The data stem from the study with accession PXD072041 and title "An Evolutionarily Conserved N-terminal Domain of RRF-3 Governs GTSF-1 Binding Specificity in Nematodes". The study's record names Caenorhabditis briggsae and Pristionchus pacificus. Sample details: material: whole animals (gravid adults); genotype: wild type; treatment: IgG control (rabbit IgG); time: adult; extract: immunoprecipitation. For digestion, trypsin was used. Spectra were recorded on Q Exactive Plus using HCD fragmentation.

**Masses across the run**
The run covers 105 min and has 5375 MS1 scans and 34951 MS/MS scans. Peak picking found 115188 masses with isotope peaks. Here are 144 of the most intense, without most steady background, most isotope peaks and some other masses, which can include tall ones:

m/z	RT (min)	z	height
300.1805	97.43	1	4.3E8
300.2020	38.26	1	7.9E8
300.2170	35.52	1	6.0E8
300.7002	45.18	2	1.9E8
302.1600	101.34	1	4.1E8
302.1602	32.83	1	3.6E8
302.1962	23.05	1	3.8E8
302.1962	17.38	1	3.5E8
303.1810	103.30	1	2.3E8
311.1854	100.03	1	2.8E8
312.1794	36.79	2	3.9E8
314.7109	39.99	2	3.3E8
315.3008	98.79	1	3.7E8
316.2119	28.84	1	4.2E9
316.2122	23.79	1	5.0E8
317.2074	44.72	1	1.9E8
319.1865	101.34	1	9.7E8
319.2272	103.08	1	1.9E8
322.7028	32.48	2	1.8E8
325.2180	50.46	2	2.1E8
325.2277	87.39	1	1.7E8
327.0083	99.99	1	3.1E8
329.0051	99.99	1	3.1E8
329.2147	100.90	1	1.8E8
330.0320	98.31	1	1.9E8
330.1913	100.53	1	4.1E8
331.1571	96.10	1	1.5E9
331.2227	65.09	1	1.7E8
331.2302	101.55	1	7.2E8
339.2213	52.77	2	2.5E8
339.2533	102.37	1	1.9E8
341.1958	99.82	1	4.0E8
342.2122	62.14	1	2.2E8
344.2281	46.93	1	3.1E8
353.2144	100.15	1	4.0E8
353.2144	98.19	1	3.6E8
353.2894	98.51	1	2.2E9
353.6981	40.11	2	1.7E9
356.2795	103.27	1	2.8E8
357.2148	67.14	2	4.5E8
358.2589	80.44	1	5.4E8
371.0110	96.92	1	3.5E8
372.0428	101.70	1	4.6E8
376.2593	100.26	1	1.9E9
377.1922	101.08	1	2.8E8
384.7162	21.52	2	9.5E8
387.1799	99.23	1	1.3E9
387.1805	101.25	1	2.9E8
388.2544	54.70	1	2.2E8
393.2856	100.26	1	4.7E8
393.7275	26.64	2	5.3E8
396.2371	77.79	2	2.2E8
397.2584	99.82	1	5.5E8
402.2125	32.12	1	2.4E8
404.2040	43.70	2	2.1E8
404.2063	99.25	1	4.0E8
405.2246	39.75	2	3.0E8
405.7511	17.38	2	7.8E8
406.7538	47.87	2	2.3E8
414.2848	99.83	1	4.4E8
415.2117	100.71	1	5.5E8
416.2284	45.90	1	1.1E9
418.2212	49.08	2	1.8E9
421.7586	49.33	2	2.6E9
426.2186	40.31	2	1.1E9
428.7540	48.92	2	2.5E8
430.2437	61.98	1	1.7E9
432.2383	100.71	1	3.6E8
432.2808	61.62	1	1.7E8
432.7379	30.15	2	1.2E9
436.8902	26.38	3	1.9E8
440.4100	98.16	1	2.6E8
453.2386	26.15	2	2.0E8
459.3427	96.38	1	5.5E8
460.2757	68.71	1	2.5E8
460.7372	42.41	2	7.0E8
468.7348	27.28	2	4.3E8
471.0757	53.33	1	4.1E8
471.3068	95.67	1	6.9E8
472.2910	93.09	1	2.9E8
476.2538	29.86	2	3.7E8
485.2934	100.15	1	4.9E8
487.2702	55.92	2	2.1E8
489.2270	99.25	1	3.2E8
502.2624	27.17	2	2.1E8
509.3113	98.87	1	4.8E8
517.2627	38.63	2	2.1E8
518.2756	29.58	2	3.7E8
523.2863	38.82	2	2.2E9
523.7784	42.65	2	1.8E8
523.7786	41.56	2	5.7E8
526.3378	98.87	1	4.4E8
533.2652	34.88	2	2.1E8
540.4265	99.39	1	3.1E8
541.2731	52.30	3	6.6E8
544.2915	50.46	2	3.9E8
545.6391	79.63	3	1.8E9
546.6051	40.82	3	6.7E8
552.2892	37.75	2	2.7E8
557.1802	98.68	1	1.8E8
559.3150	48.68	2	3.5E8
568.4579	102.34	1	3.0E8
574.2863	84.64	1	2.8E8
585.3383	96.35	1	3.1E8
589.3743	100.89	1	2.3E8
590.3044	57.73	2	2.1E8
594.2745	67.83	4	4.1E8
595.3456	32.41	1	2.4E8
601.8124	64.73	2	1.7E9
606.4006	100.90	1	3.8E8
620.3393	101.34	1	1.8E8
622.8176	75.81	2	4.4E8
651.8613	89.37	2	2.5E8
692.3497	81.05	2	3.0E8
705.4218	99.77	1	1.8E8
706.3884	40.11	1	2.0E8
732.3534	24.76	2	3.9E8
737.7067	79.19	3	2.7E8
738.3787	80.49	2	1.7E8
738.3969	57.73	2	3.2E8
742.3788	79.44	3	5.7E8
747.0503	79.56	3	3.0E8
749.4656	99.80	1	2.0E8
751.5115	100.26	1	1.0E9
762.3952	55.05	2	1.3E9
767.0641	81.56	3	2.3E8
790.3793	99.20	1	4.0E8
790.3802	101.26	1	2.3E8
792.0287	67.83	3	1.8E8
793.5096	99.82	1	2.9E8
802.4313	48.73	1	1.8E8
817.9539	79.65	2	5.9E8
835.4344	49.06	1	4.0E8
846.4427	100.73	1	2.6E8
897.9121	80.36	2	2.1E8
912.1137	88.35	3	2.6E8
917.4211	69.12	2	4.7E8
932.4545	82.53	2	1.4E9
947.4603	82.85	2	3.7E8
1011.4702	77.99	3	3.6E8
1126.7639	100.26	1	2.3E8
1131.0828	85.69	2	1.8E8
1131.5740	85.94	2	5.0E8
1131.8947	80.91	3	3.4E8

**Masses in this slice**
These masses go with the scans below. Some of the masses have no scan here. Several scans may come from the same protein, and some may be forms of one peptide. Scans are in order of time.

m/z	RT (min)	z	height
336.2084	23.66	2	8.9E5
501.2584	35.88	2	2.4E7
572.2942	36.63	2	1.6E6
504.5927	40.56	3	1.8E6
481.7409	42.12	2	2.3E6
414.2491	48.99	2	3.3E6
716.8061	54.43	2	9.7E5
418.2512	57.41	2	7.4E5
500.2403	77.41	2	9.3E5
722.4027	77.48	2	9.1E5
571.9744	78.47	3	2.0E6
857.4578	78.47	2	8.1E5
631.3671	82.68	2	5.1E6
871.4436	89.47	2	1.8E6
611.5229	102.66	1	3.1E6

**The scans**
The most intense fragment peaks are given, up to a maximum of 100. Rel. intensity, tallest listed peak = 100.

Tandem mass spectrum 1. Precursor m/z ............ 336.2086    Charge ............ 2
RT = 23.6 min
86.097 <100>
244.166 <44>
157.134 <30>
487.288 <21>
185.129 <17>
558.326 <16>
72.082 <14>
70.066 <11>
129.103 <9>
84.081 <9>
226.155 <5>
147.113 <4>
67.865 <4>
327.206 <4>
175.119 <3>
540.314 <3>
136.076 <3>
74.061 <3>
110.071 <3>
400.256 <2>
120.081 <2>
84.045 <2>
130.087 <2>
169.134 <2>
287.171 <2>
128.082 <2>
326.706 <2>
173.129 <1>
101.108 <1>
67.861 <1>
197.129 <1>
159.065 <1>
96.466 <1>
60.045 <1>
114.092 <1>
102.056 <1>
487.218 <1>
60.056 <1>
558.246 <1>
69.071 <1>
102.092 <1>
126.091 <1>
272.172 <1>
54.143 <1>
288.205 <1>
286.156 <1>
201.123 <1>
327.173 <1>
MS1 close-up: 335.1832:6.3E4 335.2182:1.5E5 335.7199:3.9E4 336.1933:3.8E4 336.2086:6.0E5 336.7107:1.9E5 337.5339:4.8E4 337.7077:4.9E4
Peak identities: 60.05: imm. S; 70.07: imm. P; 84.08: imm. K-NH3; 86.10: imm. L/I; 101.11: imm. K; 129.10: y1-H2O; 130.09: y1-NH3; 147.11: y1; 173.13: a2; 201.12: b2; 226.16: y2-H2O; 244.17: y2; 327.21: prec-H2O++; 540.31: y6-H2O; 558.33: y6
Best candidate: LSGLGPK [about even]
From: Protein CBR-PAN-1 (L5515_004124, A0AAE9EKI2, Caenorhabditis briggsae), if the peptide is right

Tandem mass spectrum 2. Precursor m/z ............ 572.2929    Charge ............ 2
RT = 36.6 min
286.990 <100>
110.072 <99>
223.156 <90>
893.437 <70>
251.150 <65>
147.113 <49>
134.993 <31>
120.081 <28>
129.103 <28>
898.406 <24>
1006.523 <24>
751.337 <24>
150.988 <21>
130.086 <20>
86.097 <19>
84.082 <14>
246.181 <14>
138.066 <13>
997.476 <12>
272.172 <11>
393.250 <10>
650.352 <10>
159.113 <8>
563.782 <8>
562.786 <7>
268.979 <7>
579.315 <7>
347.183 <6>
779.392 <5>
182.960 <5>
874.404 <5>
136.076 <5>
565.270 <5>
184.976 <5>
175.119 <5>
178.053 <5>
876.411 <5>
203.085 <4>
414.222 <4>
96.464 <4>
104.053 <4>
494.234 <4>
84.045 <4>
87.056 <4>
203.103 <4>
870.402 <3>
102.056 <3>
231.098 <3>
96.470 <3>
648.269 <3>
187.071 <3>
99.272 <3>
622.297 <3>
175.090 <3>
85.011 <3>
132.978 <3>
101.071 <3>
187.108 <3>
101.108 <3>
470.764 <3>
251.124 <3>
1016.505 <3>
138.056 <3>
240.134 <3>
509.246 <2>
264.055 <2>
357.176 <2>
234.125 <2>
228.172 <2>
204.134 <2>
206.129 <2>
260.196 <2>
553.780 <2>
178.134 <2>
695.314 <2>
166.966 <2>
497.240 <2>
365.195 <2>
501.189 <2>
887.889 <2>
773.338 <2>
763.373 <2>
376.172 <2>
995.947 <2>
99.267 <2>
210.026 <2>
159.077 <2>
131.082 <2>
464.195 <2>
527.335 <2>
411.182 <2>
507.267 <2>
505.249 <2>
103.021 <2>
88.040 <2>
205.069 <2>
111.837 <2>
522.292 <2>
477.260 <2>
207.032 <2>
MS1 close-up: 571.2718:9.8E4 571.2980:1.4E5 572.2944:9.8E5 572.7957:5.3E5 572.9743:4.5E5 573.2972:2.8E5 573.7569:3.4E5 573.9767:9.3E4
Peak identities: 84.05: imm. E-H2O; 84.08: imm. K-NH3; 86.10: imm. L/I; 87.06: imm. N; 101.11: imm. K; 102.06: imm. E; 110.07: imm. H; 120.08: imm. F; 129.10: y1-H2O; 130.09: y1-NH3; 147.11: y1; 159.08: int GE-CO; 187.07: int GE; 223.16: a2; 228.17: y2-H2O; 246.18: y2; 251.15: b2; 347.18: b3-H2O; 357.18: int INE; 365.20: b3; 376.17: b7++; 393.25: y3; 494.23: b4; 522.29: y4; 563.78: prec-NH3++; 565.27: b5; 579.32: y5; 622.30: b6; 650.35: y6; 751.34: b7; 779.39: y7; 876.41: y8-NH3; 893.44: y8; 898.41: b8; 997.48: b9; 1006.52: y9
Best candidate: HINEAGEFVK [almost certain]
From: Cytochrome P450 (WBGene00100674, A0A2A6BLU9, Pristionchus pacificus)

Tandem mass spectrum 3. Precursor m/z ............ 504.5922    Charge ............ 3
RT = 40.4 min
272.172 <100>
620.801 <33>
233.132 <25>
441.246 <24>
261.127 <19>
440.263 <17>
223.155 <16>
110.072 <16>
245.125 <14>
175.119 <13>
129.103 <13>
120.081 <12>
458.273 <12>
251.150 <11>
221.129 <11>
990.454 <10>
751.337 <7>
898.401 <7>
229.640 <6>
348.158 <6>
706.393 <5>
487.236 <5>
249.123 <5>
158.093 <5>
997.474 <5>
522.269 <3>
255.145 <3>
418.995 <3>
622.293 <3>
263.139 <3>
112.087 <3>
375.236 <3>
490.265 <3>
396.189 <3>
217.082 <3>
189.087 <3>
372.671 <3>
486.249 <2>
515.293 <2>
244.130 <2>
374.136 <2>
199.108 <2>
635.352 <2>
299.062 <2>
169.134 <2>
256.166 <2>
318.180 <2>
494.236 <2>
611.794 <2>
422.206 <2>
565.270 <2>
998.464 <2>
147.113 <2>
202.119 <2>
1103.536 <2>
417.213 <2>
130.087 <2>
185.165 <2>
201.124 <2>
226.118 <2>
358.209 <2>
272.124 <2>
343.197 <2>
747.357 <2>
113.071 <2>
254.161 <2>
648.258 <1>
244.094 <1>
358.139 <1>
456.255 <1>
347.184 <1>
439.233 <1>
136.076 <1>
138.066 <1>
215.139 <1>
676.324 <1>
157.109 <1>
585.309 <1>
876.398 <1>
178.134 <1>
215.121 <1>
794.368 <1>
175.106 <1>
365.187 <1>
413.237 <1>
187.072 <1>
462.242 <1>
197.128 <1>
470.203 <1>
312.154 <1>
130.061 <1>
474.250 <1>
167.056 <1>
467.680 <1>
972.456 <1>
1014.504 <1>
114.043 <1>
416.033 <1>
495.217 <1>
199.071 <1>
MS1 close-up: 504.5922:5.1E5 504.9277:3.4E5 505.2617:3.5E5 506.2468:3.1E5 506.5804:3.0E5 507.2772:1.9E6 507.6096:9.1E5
Relative to scan 2, the neutral mass is about 368.18 Da heavier. Recurring here: that scan's b2, b4, b5, b6, b7, b8 and b9. Shifted by that mass: scan 2's y1 to 515.29 (y4 here).
Peak identities: 110.07: imm. H; 112.09: imm. R-NH3; 120.08: imm. F; 157.11: y1-H2O; 158.09: y1-NH3; 175.12: y1; 187.07: int GE; 223.16: a2; 244.09: int NE; 244.13: int KD; 251.15: b2; 254.16: y2-H2O; 255.15: y2-NH3; 272.17: y2; 343.20: int VKD; 347.18: b3-H2O; 375.24: int FVK; 474.25: y8++; 490.27: int FVKD; 494.24: b4; 515.29: y4; 565.27: b5; 611.79: b11-H2O++; 620.80: b11++; 622.29: b6; 751.34: b7; 898.40: b8; 997.47: b9
Best candidate: HINEAGEFVKDPR [almost certain]
From: Cytochrome P450 (WBGene00100674, A0A2A6BLU9, Pristionchus pacificus)

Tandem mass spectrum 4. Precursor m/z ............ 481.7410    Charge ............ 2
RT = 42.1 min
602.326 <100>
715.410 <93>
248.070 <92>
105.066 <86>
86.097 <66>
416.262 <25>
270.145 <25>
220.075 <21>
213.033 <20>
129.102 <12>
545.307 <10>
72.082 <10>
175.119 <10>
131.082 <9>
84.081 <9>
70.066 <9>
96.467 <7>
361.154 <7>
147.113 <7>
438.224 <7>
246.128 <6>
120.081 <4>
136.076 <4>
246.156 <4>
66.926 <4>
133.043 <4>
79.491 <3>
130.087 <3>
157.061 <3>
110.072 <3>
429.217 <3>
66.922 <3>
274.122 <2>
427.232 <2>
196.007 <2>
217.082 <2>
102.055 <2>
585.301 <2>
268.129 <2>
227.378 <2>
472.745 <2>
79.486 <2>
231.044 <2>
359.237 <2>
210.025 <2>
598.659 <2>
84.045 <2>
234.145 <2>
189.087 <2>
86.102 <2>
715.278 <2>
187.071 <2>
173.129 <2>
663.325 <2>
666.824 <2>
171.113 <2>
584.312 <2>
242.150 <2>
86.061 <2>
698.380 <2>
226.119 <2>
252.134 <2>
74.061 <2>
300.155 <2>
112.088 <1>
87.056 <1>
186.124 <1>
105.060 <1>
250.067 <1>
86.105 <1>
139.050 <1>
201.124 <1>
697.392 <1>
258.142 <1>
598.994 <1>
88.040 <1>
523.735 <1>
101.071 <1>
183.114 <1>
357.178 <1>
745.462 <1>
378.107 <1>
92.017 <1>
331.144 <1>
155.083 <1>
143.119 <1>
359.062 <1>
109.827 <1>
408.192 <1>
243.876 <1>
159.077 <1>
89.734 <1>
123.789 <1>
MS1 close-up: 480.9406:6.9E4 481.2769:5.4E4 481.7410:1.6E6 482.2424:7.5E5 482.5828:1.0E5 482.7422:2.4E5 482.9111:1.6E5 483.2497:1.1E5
Peak identities: 84.05: imm. E-H2O; 86.10: imm. L/I; 102.06: imm. E; 112.09: imm. R-NH3; 133.04: imm. C(cam); 143.12: int LG-CO; 159.08: int GE-CO; 171.11: int LG; 175.12: y1; 187.07: int GE; 220.08: a2; 242.15: int GLA; 246.13: int C(cam)L-CO; 246.16: y2; 248.07: b2; 274.12: int C(cam)L; 300.16: int LGE; 331.14: int C(cam)LG; 357.18: int LGEG; 359.24: y3; 361.15: b3; 416.26: y4; 429.22: y8-H2O++; 438.22: y8++; 545.31: y5; 584.31: y6-H2O; 585.30: y6-NH3; 602.33: y6; 698.38: y7-NH3; 715.41: y7
Best candidate: SC(cam)LGEGLAR [almost certain]
From: Cytochrome P450 (WBGene00100674, A0A2A6BLU9, Pristionchus pacificus)

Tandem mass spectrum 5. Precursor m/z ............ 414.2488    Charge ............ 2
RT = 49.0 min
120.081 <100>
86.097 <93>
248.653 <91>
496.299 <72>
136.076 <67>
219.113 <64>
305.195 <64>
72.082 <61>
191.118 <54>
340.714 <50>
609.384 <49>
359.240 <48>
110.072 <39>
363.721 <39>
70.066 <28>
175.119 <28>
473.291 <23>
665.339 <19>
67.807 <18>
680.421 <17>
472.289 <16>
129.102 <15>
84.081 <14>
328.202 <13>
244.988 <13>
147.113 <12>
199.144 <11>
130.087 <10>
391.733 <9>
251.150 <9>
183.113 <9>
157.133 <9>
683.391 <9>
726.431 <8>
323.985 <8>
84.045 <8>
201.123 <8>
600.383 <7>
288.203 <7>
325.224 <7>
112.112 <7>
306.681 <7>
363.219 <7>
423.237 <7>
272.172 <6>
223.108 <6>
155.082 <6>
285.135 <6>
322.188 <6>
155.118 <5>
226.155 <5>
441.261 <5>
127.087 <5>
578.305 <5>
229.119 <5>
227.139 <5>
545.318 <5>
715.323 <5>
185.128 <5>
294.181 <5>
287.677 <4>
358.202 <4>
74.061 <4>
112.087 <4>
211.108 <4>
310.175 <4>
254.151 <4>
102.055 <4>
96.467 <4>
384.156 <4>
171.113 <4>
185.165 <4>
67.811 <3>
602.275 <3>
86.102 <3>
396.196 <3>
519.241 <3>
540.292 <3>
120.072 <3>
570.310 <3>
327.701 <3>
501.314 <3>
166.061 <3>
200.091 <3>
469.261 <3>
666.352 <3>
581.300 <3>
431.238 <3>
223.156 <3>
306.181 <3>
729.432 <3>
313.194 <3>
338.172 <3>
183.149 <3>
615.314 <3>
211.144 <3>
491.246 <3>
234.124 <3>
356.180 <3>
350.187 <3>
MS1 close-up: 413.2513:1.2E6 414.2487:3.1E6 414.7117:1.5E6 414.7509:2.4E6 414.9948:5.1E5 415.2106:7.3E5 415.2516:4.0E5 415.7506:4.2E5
Peak identities: 86.10: imm. L/I; 110.07: imm. H; 112.09: imm. R-NH3; 120.08: imm. F; 157.13: int AL-CO; 175.12: y1; 185.13: int AL; 191.12: a2; 219.11: b2; 223.16: int LH-CO; 248.65: y4++; 251.15: int LH; 288.20: y2; 305.20: y5++; 322.19: int ALH; 340.71: y6++; 359.24: y3; 441.26: a4; 469.26: b4; 496.30: y4; 540.29: b5; 609.38: y5; 680.42: y6
Best candidate: FALHALR [almost certain]
From: Cytochrome P450 (WBGene00100674, A0A2A6BLU9, Pristionchus pacificus)

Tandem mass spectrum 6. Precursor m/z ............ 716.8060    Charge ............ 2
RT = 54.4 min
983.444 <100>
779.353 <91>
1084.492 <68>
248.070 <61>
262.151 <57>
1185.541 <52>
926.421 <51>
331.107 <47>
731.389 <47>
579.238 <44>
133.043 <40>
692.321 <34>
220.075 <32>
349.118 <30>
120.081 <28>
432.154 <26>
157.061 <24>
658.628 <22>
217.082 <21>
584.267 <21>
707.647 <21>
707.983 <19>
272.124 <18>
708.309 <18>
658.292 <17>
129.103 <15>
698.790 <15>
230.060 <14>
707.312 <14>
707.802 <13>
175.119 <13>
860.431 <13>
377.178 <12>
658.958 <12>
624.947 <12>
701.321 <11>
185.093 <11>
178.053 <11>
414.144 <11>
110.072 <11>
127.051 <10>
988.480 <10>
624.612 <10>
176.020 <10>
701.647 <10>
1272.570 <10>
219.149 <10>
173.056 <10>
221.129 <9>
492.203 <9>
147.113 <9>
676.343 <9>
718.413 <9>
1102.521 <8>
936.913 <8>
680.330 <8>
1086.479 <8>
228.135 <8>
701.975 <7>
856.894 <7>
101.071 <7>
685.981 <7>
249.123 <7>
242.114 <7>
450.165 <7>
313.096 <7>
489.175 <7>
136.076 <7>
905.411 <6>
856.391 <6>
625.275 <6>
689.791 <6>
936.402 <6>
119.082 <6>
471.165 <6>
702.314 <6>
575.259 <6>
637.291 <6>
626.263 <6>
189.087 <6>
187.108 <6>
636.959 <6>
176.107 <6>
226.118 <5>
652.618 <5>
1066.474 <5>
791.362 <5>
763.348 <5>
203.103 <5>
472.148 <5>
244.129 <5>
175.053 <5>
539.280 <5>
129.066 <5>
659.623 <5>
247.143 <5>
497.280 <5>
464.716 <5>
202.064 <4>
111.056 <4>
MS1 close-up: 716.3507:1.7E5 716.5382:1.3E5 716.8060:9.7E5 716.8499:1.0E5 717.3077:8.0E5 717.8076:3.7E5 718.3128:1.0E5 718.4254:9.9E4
Peak identities: 120.08: imm. F; 133.04: a1; 175.12: y1; 185.09: int TT-H2O; 189.09: int ST; 203.10: int TT; 220.08: a2; 230.06: b2-H2O; 248.07: b2; 262.15: y2; 331.11: b3-H2O; 349.12: b3; 377.18: y3; 432.15: b4-H2O; 450.17: b4; 489.18: b5-H2O; 492.20: y4; 579.24: y5; 584.27: y11-H2O++; 692.32: y6; 707.80: prec-H2O++; 708.31: prec-H2O++ isotope; 779.35: y7; 926.42: y8; 983.44: y9; 1066.47: y10-H2O; 1084.49: y10; 1185.54: y11; 1272.57: y12
Best candidate: C(cam)STTGFSLSDDSR [almost certain]
From: Lmp-1 (WBGene00273292, A0A2A6C533, Pristionchus pacificus)

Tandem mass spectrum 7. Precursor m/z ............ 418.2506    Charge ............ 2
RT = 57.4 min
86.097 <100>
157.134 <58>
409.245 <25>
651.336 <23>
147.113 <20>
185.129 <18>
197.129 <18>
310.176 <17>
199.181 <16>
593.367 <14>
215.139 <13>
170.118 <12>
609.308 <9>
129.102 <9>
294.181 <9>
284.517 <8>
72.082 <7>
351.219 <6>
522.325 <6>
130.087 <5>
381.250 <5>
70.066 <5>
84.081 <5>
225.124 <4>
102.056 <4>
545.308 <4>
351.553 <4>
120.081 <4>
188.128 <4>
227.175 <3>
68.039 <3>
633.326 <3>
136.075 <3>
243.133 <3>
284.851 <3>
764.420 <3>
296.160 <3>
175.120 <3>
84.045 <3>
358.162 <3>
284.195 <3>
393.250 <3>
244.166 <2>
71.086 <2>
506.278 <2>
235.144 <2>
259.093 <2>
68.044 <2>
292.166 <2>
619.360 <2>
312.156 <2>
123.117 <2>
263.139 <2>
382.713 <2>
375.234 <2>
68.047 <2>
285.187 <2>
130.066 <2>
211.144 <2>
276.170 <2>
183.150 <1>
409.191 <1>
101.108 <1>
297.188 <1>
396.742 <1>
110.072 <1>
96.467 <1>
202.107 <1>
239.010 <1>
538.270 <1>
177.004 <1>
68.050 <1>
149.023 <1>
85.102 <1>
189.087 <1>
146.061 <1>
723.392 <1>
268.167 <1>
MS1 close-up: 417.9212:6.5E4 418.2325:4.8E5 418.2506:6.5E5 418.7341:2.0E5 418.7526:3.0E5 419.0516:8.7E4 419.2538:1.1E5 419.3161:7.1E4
Peak identities: 72.08: imm. V; 84.05: imm. E-H2O; 84.08: imm. K-NH3; 86.10: imm. L/I; 101.11: imm. K; 102.06: a1; 129.10: y1-H2O; 130.09: y1-NH3; 136.08: imm. Y; 147.11: y1; 157.13: int LA-CO; 185.13: int LA; 215.14: a2; 225.12: b2-H2O; 235.14: int VY-CO; 243.13: b2; 263.14: int VY; 284.20: int AIV; 292.17: y2-H2O; 296.16: b3-H2O; 297.19: y5++; 310.18: y2; 409.25: y3; 522.33: y4; 593.37: y5
Best candidate: ELAIVYK [highly likely]
From: Cytochrome P450 (WBGene00100674, A0A2A6BLU9, Pristionchus pacificus)

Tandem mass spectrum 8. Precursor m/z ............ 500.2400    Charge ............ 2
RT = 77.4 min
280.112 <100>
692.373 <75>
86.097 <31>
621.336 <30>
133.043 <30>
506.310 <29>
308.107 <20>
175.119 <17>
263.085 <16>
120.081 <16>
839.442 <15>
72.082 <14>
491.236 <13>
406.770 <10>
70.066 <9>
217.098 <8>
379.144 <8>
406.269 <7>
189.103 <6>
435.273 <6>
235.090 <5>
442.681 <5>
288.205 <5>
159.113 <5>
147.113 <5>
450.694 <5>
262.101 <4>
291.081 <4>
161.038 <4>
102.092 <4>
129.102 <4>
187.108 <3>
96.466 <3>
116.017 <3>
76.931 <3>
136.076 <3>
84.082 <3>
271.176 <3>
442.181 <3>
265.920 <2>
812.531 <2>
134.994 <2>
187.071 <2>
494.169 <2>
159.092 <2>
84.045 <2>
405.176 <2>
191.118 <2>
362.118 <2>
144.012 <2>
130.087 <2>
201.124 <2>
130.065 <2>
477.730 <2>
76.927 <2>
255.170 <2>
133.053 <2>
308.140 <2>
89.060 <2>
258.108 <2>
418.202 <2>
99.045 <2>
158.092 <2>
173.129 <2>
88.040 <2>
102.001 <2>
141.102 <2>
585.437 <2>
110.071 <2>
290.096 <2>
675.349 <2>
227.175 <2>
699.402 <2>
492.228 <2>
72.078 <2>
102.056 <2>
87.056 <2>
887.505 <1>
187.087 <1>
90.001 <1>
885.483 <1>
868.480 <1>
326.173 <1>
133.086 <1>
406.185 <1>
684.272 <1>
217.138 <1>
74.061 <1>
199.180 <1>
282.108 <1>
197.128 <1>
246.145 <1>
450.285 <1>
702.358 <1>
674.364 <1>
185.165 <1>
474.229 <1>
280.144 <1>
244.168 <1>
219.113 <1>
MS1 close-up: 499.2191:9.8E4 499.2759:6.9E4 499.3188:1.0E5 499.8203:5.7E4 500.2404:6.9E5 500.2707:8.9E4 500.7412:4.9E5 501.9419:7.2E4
Peak identities: 86.10: imm. L/I; 88.04: imm. D; 120.08: imm. F; 133.04: a1; 158.09: y1-NH3; 175.12: y1; 187.07: int AD; 191.12: int FA-CO; 219.11: int FA; 258.11: int ADA; 271.18: y2-NH3; 280.11: a2; 288.21: y2; 290.10: b2-H2O; 308.11: b2; 379.14: b3; 405.18: int FADA; 435.27: y3; 491.24: prec-H2O++; 494.17: b4; 506.31: y4; 621.34: y5; 674.36: y6-H2O; 675.35: y6-NH3; 692.37: y6; 839.44: y7
Best candidate: C(cam)FADAFIR [almost certain]
From: Cytochrome P450 (WBGene00100674, A0A2A6BLU9, Pristionchus pacificus)

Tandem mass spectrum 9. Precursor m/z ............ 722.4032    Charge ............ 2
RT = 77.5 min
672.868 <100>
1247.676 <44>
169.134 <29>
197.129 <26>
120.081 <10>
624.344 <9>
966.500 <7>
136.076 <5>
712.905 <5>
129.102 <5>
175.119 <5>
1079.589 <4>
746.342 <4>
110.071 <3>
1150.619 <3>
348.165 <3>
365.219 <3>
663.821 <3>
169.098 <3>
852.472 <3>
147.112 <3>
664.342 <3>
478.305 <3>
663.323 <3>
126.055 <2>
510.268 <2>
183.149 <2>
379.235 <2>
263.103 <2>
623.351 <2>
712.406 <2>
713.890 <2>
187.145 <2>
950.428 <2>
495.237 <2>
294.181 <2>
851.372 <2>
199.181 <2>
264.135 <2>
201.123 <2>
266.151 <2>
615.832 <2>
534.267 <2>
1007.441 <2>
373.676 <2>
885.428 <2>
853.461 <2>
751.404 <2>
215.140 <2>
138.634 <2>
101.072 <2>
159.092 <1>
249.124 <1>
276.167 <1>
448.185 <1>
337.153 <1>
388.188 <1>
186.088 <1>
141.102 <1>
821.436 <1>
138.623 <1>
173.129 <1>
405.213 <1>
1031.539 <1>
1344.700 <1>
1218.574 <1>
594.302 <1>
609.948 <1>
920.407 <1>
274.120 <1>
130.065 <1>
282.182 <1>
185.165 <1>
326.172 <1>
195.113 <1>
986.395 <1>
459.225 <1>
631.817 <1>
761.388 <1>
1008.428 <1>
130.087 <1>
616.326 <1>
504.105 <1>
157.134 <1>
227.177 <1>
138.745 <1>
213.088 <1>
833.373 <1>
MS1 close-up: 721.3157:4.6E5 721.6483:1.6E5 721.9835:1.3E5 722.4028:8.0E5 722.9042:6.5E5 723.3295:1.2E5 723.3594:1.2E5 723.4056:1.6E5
Peak identities: 101.07: imm. Q; 120.08: imm. F; 141.10: int PA-CO; 169.10: int PA; 169.13: a2; 173.13: int IS-CO; 175.12: y1; 195.11: int PP; 197.13: b2; 201.12: int IS; 249.12: int FT; 266.15: int PPA; 276.17: y2; 282.18: int PAL; 294.18: b3; 365.22: b4; 379.24: int PPAL; 478.31: b5; 510.27: y4; 615.83: y11-NH3++; 623.35: y5; 624.34: y11++; 672.87: y12++; 713.89: prec-NH3++; 751.40: y6; 966.50: y8; 1079.59: y9; 1150.62: y10; 1247.68: y11
Best candidate: VPPALNTQISFTR [almost certain]
From: Cytochrome P450 (WBGene00100674, A0A2A6BLU9, Pristionchus pacificus)

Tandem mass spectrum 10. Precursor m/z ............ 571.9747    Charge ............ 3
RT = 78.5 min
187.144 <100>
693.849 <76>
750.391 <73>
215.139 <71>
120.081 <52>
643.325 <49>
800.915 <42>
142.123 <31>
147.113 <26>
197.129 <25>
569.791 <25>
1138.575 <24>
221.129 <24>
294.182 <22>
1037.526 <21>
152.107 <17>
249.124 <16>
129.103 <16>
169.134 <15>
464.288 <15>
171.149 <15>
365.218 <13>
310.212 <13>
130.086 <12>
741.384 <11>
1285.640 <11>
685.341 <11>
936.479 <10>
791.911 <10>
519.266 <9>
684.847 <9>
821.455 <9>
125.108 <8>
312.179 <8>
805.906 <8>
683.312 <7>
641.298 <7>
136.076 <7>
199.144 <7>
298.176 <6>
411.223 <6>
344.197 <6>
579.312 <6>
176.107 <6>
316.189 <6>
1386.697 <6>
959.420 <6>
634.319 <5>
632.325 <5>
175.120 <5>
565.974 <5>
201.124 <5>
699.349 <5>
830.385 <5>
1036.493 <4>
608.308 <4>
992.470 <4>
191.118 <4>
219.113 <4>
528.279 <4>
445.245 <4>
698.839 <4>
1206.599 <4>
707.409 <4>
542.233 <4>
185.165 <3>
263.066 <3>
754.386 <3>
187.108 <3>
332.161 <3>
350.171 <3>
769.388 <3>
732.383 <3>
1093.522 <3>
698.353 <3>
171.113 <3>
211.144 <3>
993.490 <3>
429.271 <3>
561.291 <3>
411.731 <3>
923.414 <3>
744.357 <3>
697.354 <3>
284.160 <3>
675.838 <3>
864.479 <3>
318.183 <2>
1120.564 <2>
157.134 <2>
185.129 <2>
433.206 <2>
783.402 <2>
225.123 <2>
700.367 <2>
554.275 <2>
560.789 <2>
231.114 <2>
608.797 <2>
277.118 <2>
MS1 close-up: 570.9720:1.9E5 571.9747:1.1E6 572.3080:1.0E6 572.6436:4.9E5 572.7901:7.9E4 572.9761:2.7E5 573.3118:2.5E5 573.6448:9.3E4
Peak identities: 120.08: imm. F; 129.10: y1-H2O; 130.09: y1-NH3; 147.11: y1; 171.11: int VA; 187.14: a2; 191.12: int AF-CO; 197.13: b2-H2O; 215.14: b2; 219.11: int AF; 221.13: int TF-CO; 231.11: int TF-H2O; 249.12: int TF; 294.18: y2; 298.18: int TLT-H2O; 310.21: b3-H2O; 316.19: int TLT; 318.18: int VAF; 332.16: int TFT-H2O; 350.17: int TFT; 365.22: y3; 429.27: b4; 433.21: int DVAF; 464.29: y4; 519.27: y9++; 560.79: y10-H2O++; 561.29: y10-H2O++ isotope; 565.97: prec-H2O+++; 569.79: y10++; 579.31: y5; 634.32: y11-H2O++; 643.33: y11++; 684.85: y12-H2O++; 685.34: y12-NH3++; 693.85: y12++; 707.41: y6; 741.38: y13-H2O++; 750.39: y13++; 791.91: y14-H2O++; 800.92: y14++; 821.46: y7; 936.48: y8; 1037.53: y9; 1120.56: y10-H2O; 1138.58: y10; 1285.64: y11; 1386.70: y12
Best candidate: LTLTFTTDNKDVAFK [almost certain]
From: Lmp-1 (WBGene00273292, A0A2A6C533, Pristionchus pacificus)

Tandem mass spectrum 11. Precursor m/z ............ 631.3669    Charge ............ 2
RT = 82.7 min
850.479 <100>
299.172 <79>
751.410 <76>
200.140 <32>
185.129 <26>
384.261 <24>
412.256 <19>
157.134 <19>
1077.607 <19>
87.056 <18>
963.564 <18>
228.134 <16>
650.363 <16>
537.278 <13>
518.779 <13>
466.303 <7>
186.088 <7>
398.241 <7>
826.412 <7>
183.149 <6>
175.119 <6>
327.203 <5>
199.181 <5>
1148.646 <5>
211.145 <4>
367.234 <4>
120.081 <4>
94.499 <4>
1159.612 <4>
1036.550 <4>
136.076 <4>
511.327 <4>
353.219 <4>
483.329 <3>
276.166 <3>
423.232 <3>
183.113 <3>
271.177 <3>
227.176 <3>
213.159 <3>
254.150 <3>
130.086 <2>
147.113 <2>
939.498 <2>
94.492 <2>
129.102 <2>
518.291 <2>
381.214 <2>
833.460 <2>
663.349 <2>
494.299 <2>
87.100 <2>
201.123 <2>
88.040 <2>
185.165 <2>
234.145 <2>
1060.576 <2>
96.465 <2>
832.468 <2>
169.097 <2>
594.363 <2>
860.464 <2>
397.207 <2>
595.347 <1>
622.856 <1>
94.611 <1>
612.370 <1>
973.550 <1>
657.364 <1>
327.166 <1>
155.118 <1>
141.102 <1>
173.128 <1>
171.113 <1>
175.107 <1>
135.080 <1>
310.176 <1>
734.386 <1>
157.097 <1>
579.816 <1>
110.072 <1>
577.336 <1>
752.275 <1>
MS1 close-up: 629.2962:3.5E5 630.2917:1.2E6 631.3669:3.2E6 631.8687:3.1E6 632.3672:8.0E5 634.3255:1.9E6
Peak identities: 87.06: imm. N; 120.08: imm. F; 157.13: a2; 173.13: int VT-CO; 175.12: y1; 183.11: int VT-H2O; 185.13: b2; 185.17: int IV-CO; 186.09: int AN; 200.14: int NI-CO; 201.12: int VT; 213.16: int IV; 228.13: int NI; 271.18: a3; 276.17: y2; 299.17: b3; 327.20: int NIV; 384.26: a4; 398.24: int ANIV; 412.26: b4; 423.23: y3; 483.33: a5; 494.30: b5-NH3; 511.33: b5; 537.28: y4; 594.36: b6-H2O; 595.35: b6-NH3; 612.37: b6; 622.86: prec-NH3++; 650.36: y5; 734.39: y6-NH3; 751.41: y6; 832.47: y7-H2O; 833.46: y7-NH3; 850.48: y7; 963.56: y8; 1060.58: y9-NH3; 1077.61: y9; 1148.65: y10
Best candidate: LANIVTLNFTR [almost certain]
From: Cytochrome P450 (WBGene00100674, A0A2A6BLU9, Pristionchus pacificus)

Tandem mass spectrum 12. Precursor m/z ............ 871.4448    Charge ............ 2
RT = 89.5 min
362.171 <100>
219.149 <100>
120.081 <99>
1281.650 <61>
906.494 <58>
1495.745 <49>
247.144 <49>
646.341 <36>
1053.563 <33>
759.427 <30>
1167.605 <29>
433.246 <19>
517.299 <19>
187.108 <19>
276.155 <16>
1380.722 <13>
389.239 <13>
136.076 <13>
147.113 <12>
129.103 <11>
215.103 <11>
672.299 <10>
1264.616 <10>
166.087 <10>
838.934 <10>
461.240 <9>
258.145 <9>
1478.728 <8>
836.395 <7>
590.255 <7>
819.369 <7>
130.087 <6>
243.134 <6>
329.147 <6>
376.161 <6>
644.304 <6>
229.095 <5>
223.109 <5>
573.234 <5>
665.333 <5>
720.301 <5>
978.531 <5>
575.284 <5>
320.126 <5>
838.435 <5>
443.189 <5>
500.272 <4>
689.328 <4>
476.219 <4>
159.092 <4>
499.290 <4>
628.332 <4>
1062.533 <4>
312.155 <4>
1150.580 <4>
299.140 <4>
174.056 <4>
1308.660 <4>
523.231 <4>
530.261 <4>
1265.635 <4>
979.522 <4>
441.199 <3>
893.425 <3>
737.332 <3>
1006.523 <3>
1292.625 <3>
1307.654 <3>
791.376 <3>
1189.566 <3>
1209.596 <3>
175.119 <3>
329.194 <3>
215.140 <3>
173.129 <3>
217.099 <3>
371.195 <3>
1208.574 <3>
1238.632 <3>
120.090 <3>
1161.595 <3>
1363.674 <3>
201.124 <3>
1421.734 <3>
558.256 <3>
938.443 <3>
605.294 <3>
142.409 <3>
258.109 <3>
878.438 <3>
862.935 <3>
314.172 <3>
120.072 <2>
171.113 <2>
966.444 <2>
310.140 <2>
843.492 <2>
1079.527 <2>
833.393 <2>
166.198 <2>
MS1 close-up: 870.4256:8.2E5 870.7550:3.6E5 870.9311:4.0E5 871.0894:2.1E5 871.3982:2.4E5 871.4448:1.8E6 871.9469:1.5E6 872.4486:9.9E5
Peak identities: 120.08: imm. F; 129.10: y1-H2O; 130.09: y1-NH3; 147.11: y1; 187.11: int VD-CO; 215.10: int VD; 215.14: int IE-CO; 219.15: a2; 229.10: int NN; 243.13: int IE; 247.14: b2; 258.11: int EQ; 258.15: y2-H2O; 276.16: y2; 314.17: int VDV; 329.15: int DVN; 362.17: b3; 371.20: int IEQ; 376.16: int NNF; 389.24: y3; 433.25: a4; 443.19: int DVNN; 461.24: b4; 499.29: y4-H2O; 500.27: y4-NH3; 517.30: y4; 523.23: int NNFF; 558.26: b5-NH3; 575.28: b5; 628.33: y5-H2O; 646.34: y5; 672.30: b6-NH3; 689.33: b6; 759.43: y6; 819.37: b7-NH3; 836.40: b7; 862.94: prec-NH3++; 906.49: y7; 966.44: b8-NH3; 1053.56: y8; 1079.53: b9-NH3; 1150.58: y9-NH3; 1167.61: y9; 1208.57: b10-NH3; 1264.62: y10-NH3; 1281.65: y10; 1380.72: y11; 1478.73: y12-NH3; 1495.75: y12
Best candidate: FVDVNNFFIEQIEK [almost certain]
From: Cytochrome P450 (WBGene00100674, A0A2A6BLU9, Pristionchus pacificus)

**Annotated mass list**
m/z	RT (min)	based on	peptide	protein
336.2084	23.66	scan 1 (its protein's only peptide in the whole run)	LSGLGPK (only a guess)	Protein CBR-PAN-1 (A0AAE9EKI2), if the peptide is right (rests on one peptide)
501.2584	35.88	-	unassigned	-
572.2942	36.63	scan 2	HINEAGEFVK	Cytochrome P450 (A0A2A6BLU9)
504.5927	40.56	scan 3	HINEAGEFVKDPR	Cytochrome P450 (A0A2A6BLU9)
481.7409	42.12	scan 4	SC(cam)LGEGLAR	Cytochrome P450 (A0A2A6BLU9)
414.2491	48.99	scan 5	FALHALR	Cytochrome P450 (A0A2A6BLU9)
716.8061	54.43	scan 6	C(cam)STTGFSLSDDSR	Lmp-1 (A0A2A6C533)
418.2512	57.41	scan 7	ELAIVYK	Cytochrome P450 (A0A2A6BLU9)
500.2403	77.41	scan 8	C(cam)FADAFIR	Cytochrome P450 (A0A2A6BLU9)
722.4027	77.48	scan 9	VPPALNTQISFTR	Cytochrome P450 (A0A2A6BLU9)
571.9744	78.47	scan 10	LTLTFTTDNKDVAFK	Lmp-1 (A0A2A6C533)
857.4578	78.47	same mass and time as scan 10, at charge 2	LTLTFTTDNKDVAFK	Lmp-1 (A0A2A6C533)
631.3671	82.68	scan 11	LANIVTLNFTR	Cytochrome P450 (A0A2A6BLU9)
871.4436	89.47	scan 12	FVDVNNFFIEQIEK	Cytochrome P450 (A0A2A6BLU9)
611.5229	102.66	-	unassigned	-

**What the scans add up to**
- Scans 2, 3, 4, 5, 7, 8, 9, 11 and 12: 9 peptides of Cytochrome P450 (WBGene00100674, A0A2A6BLU9, Pristionchus pacificus). These scans cover residues 123-129, 235-248, 362-372, 427-439, 449-457, 738-744, 754-761 and 957-969 of its 2001 residues.
- Scans 6 and 10: 2 peptides of Lmp-1 (WBGene00273292, A0A2A6C533, Pristionchus pacificus). These scans cover residues 104-118 and 189-201 of its 273 residues.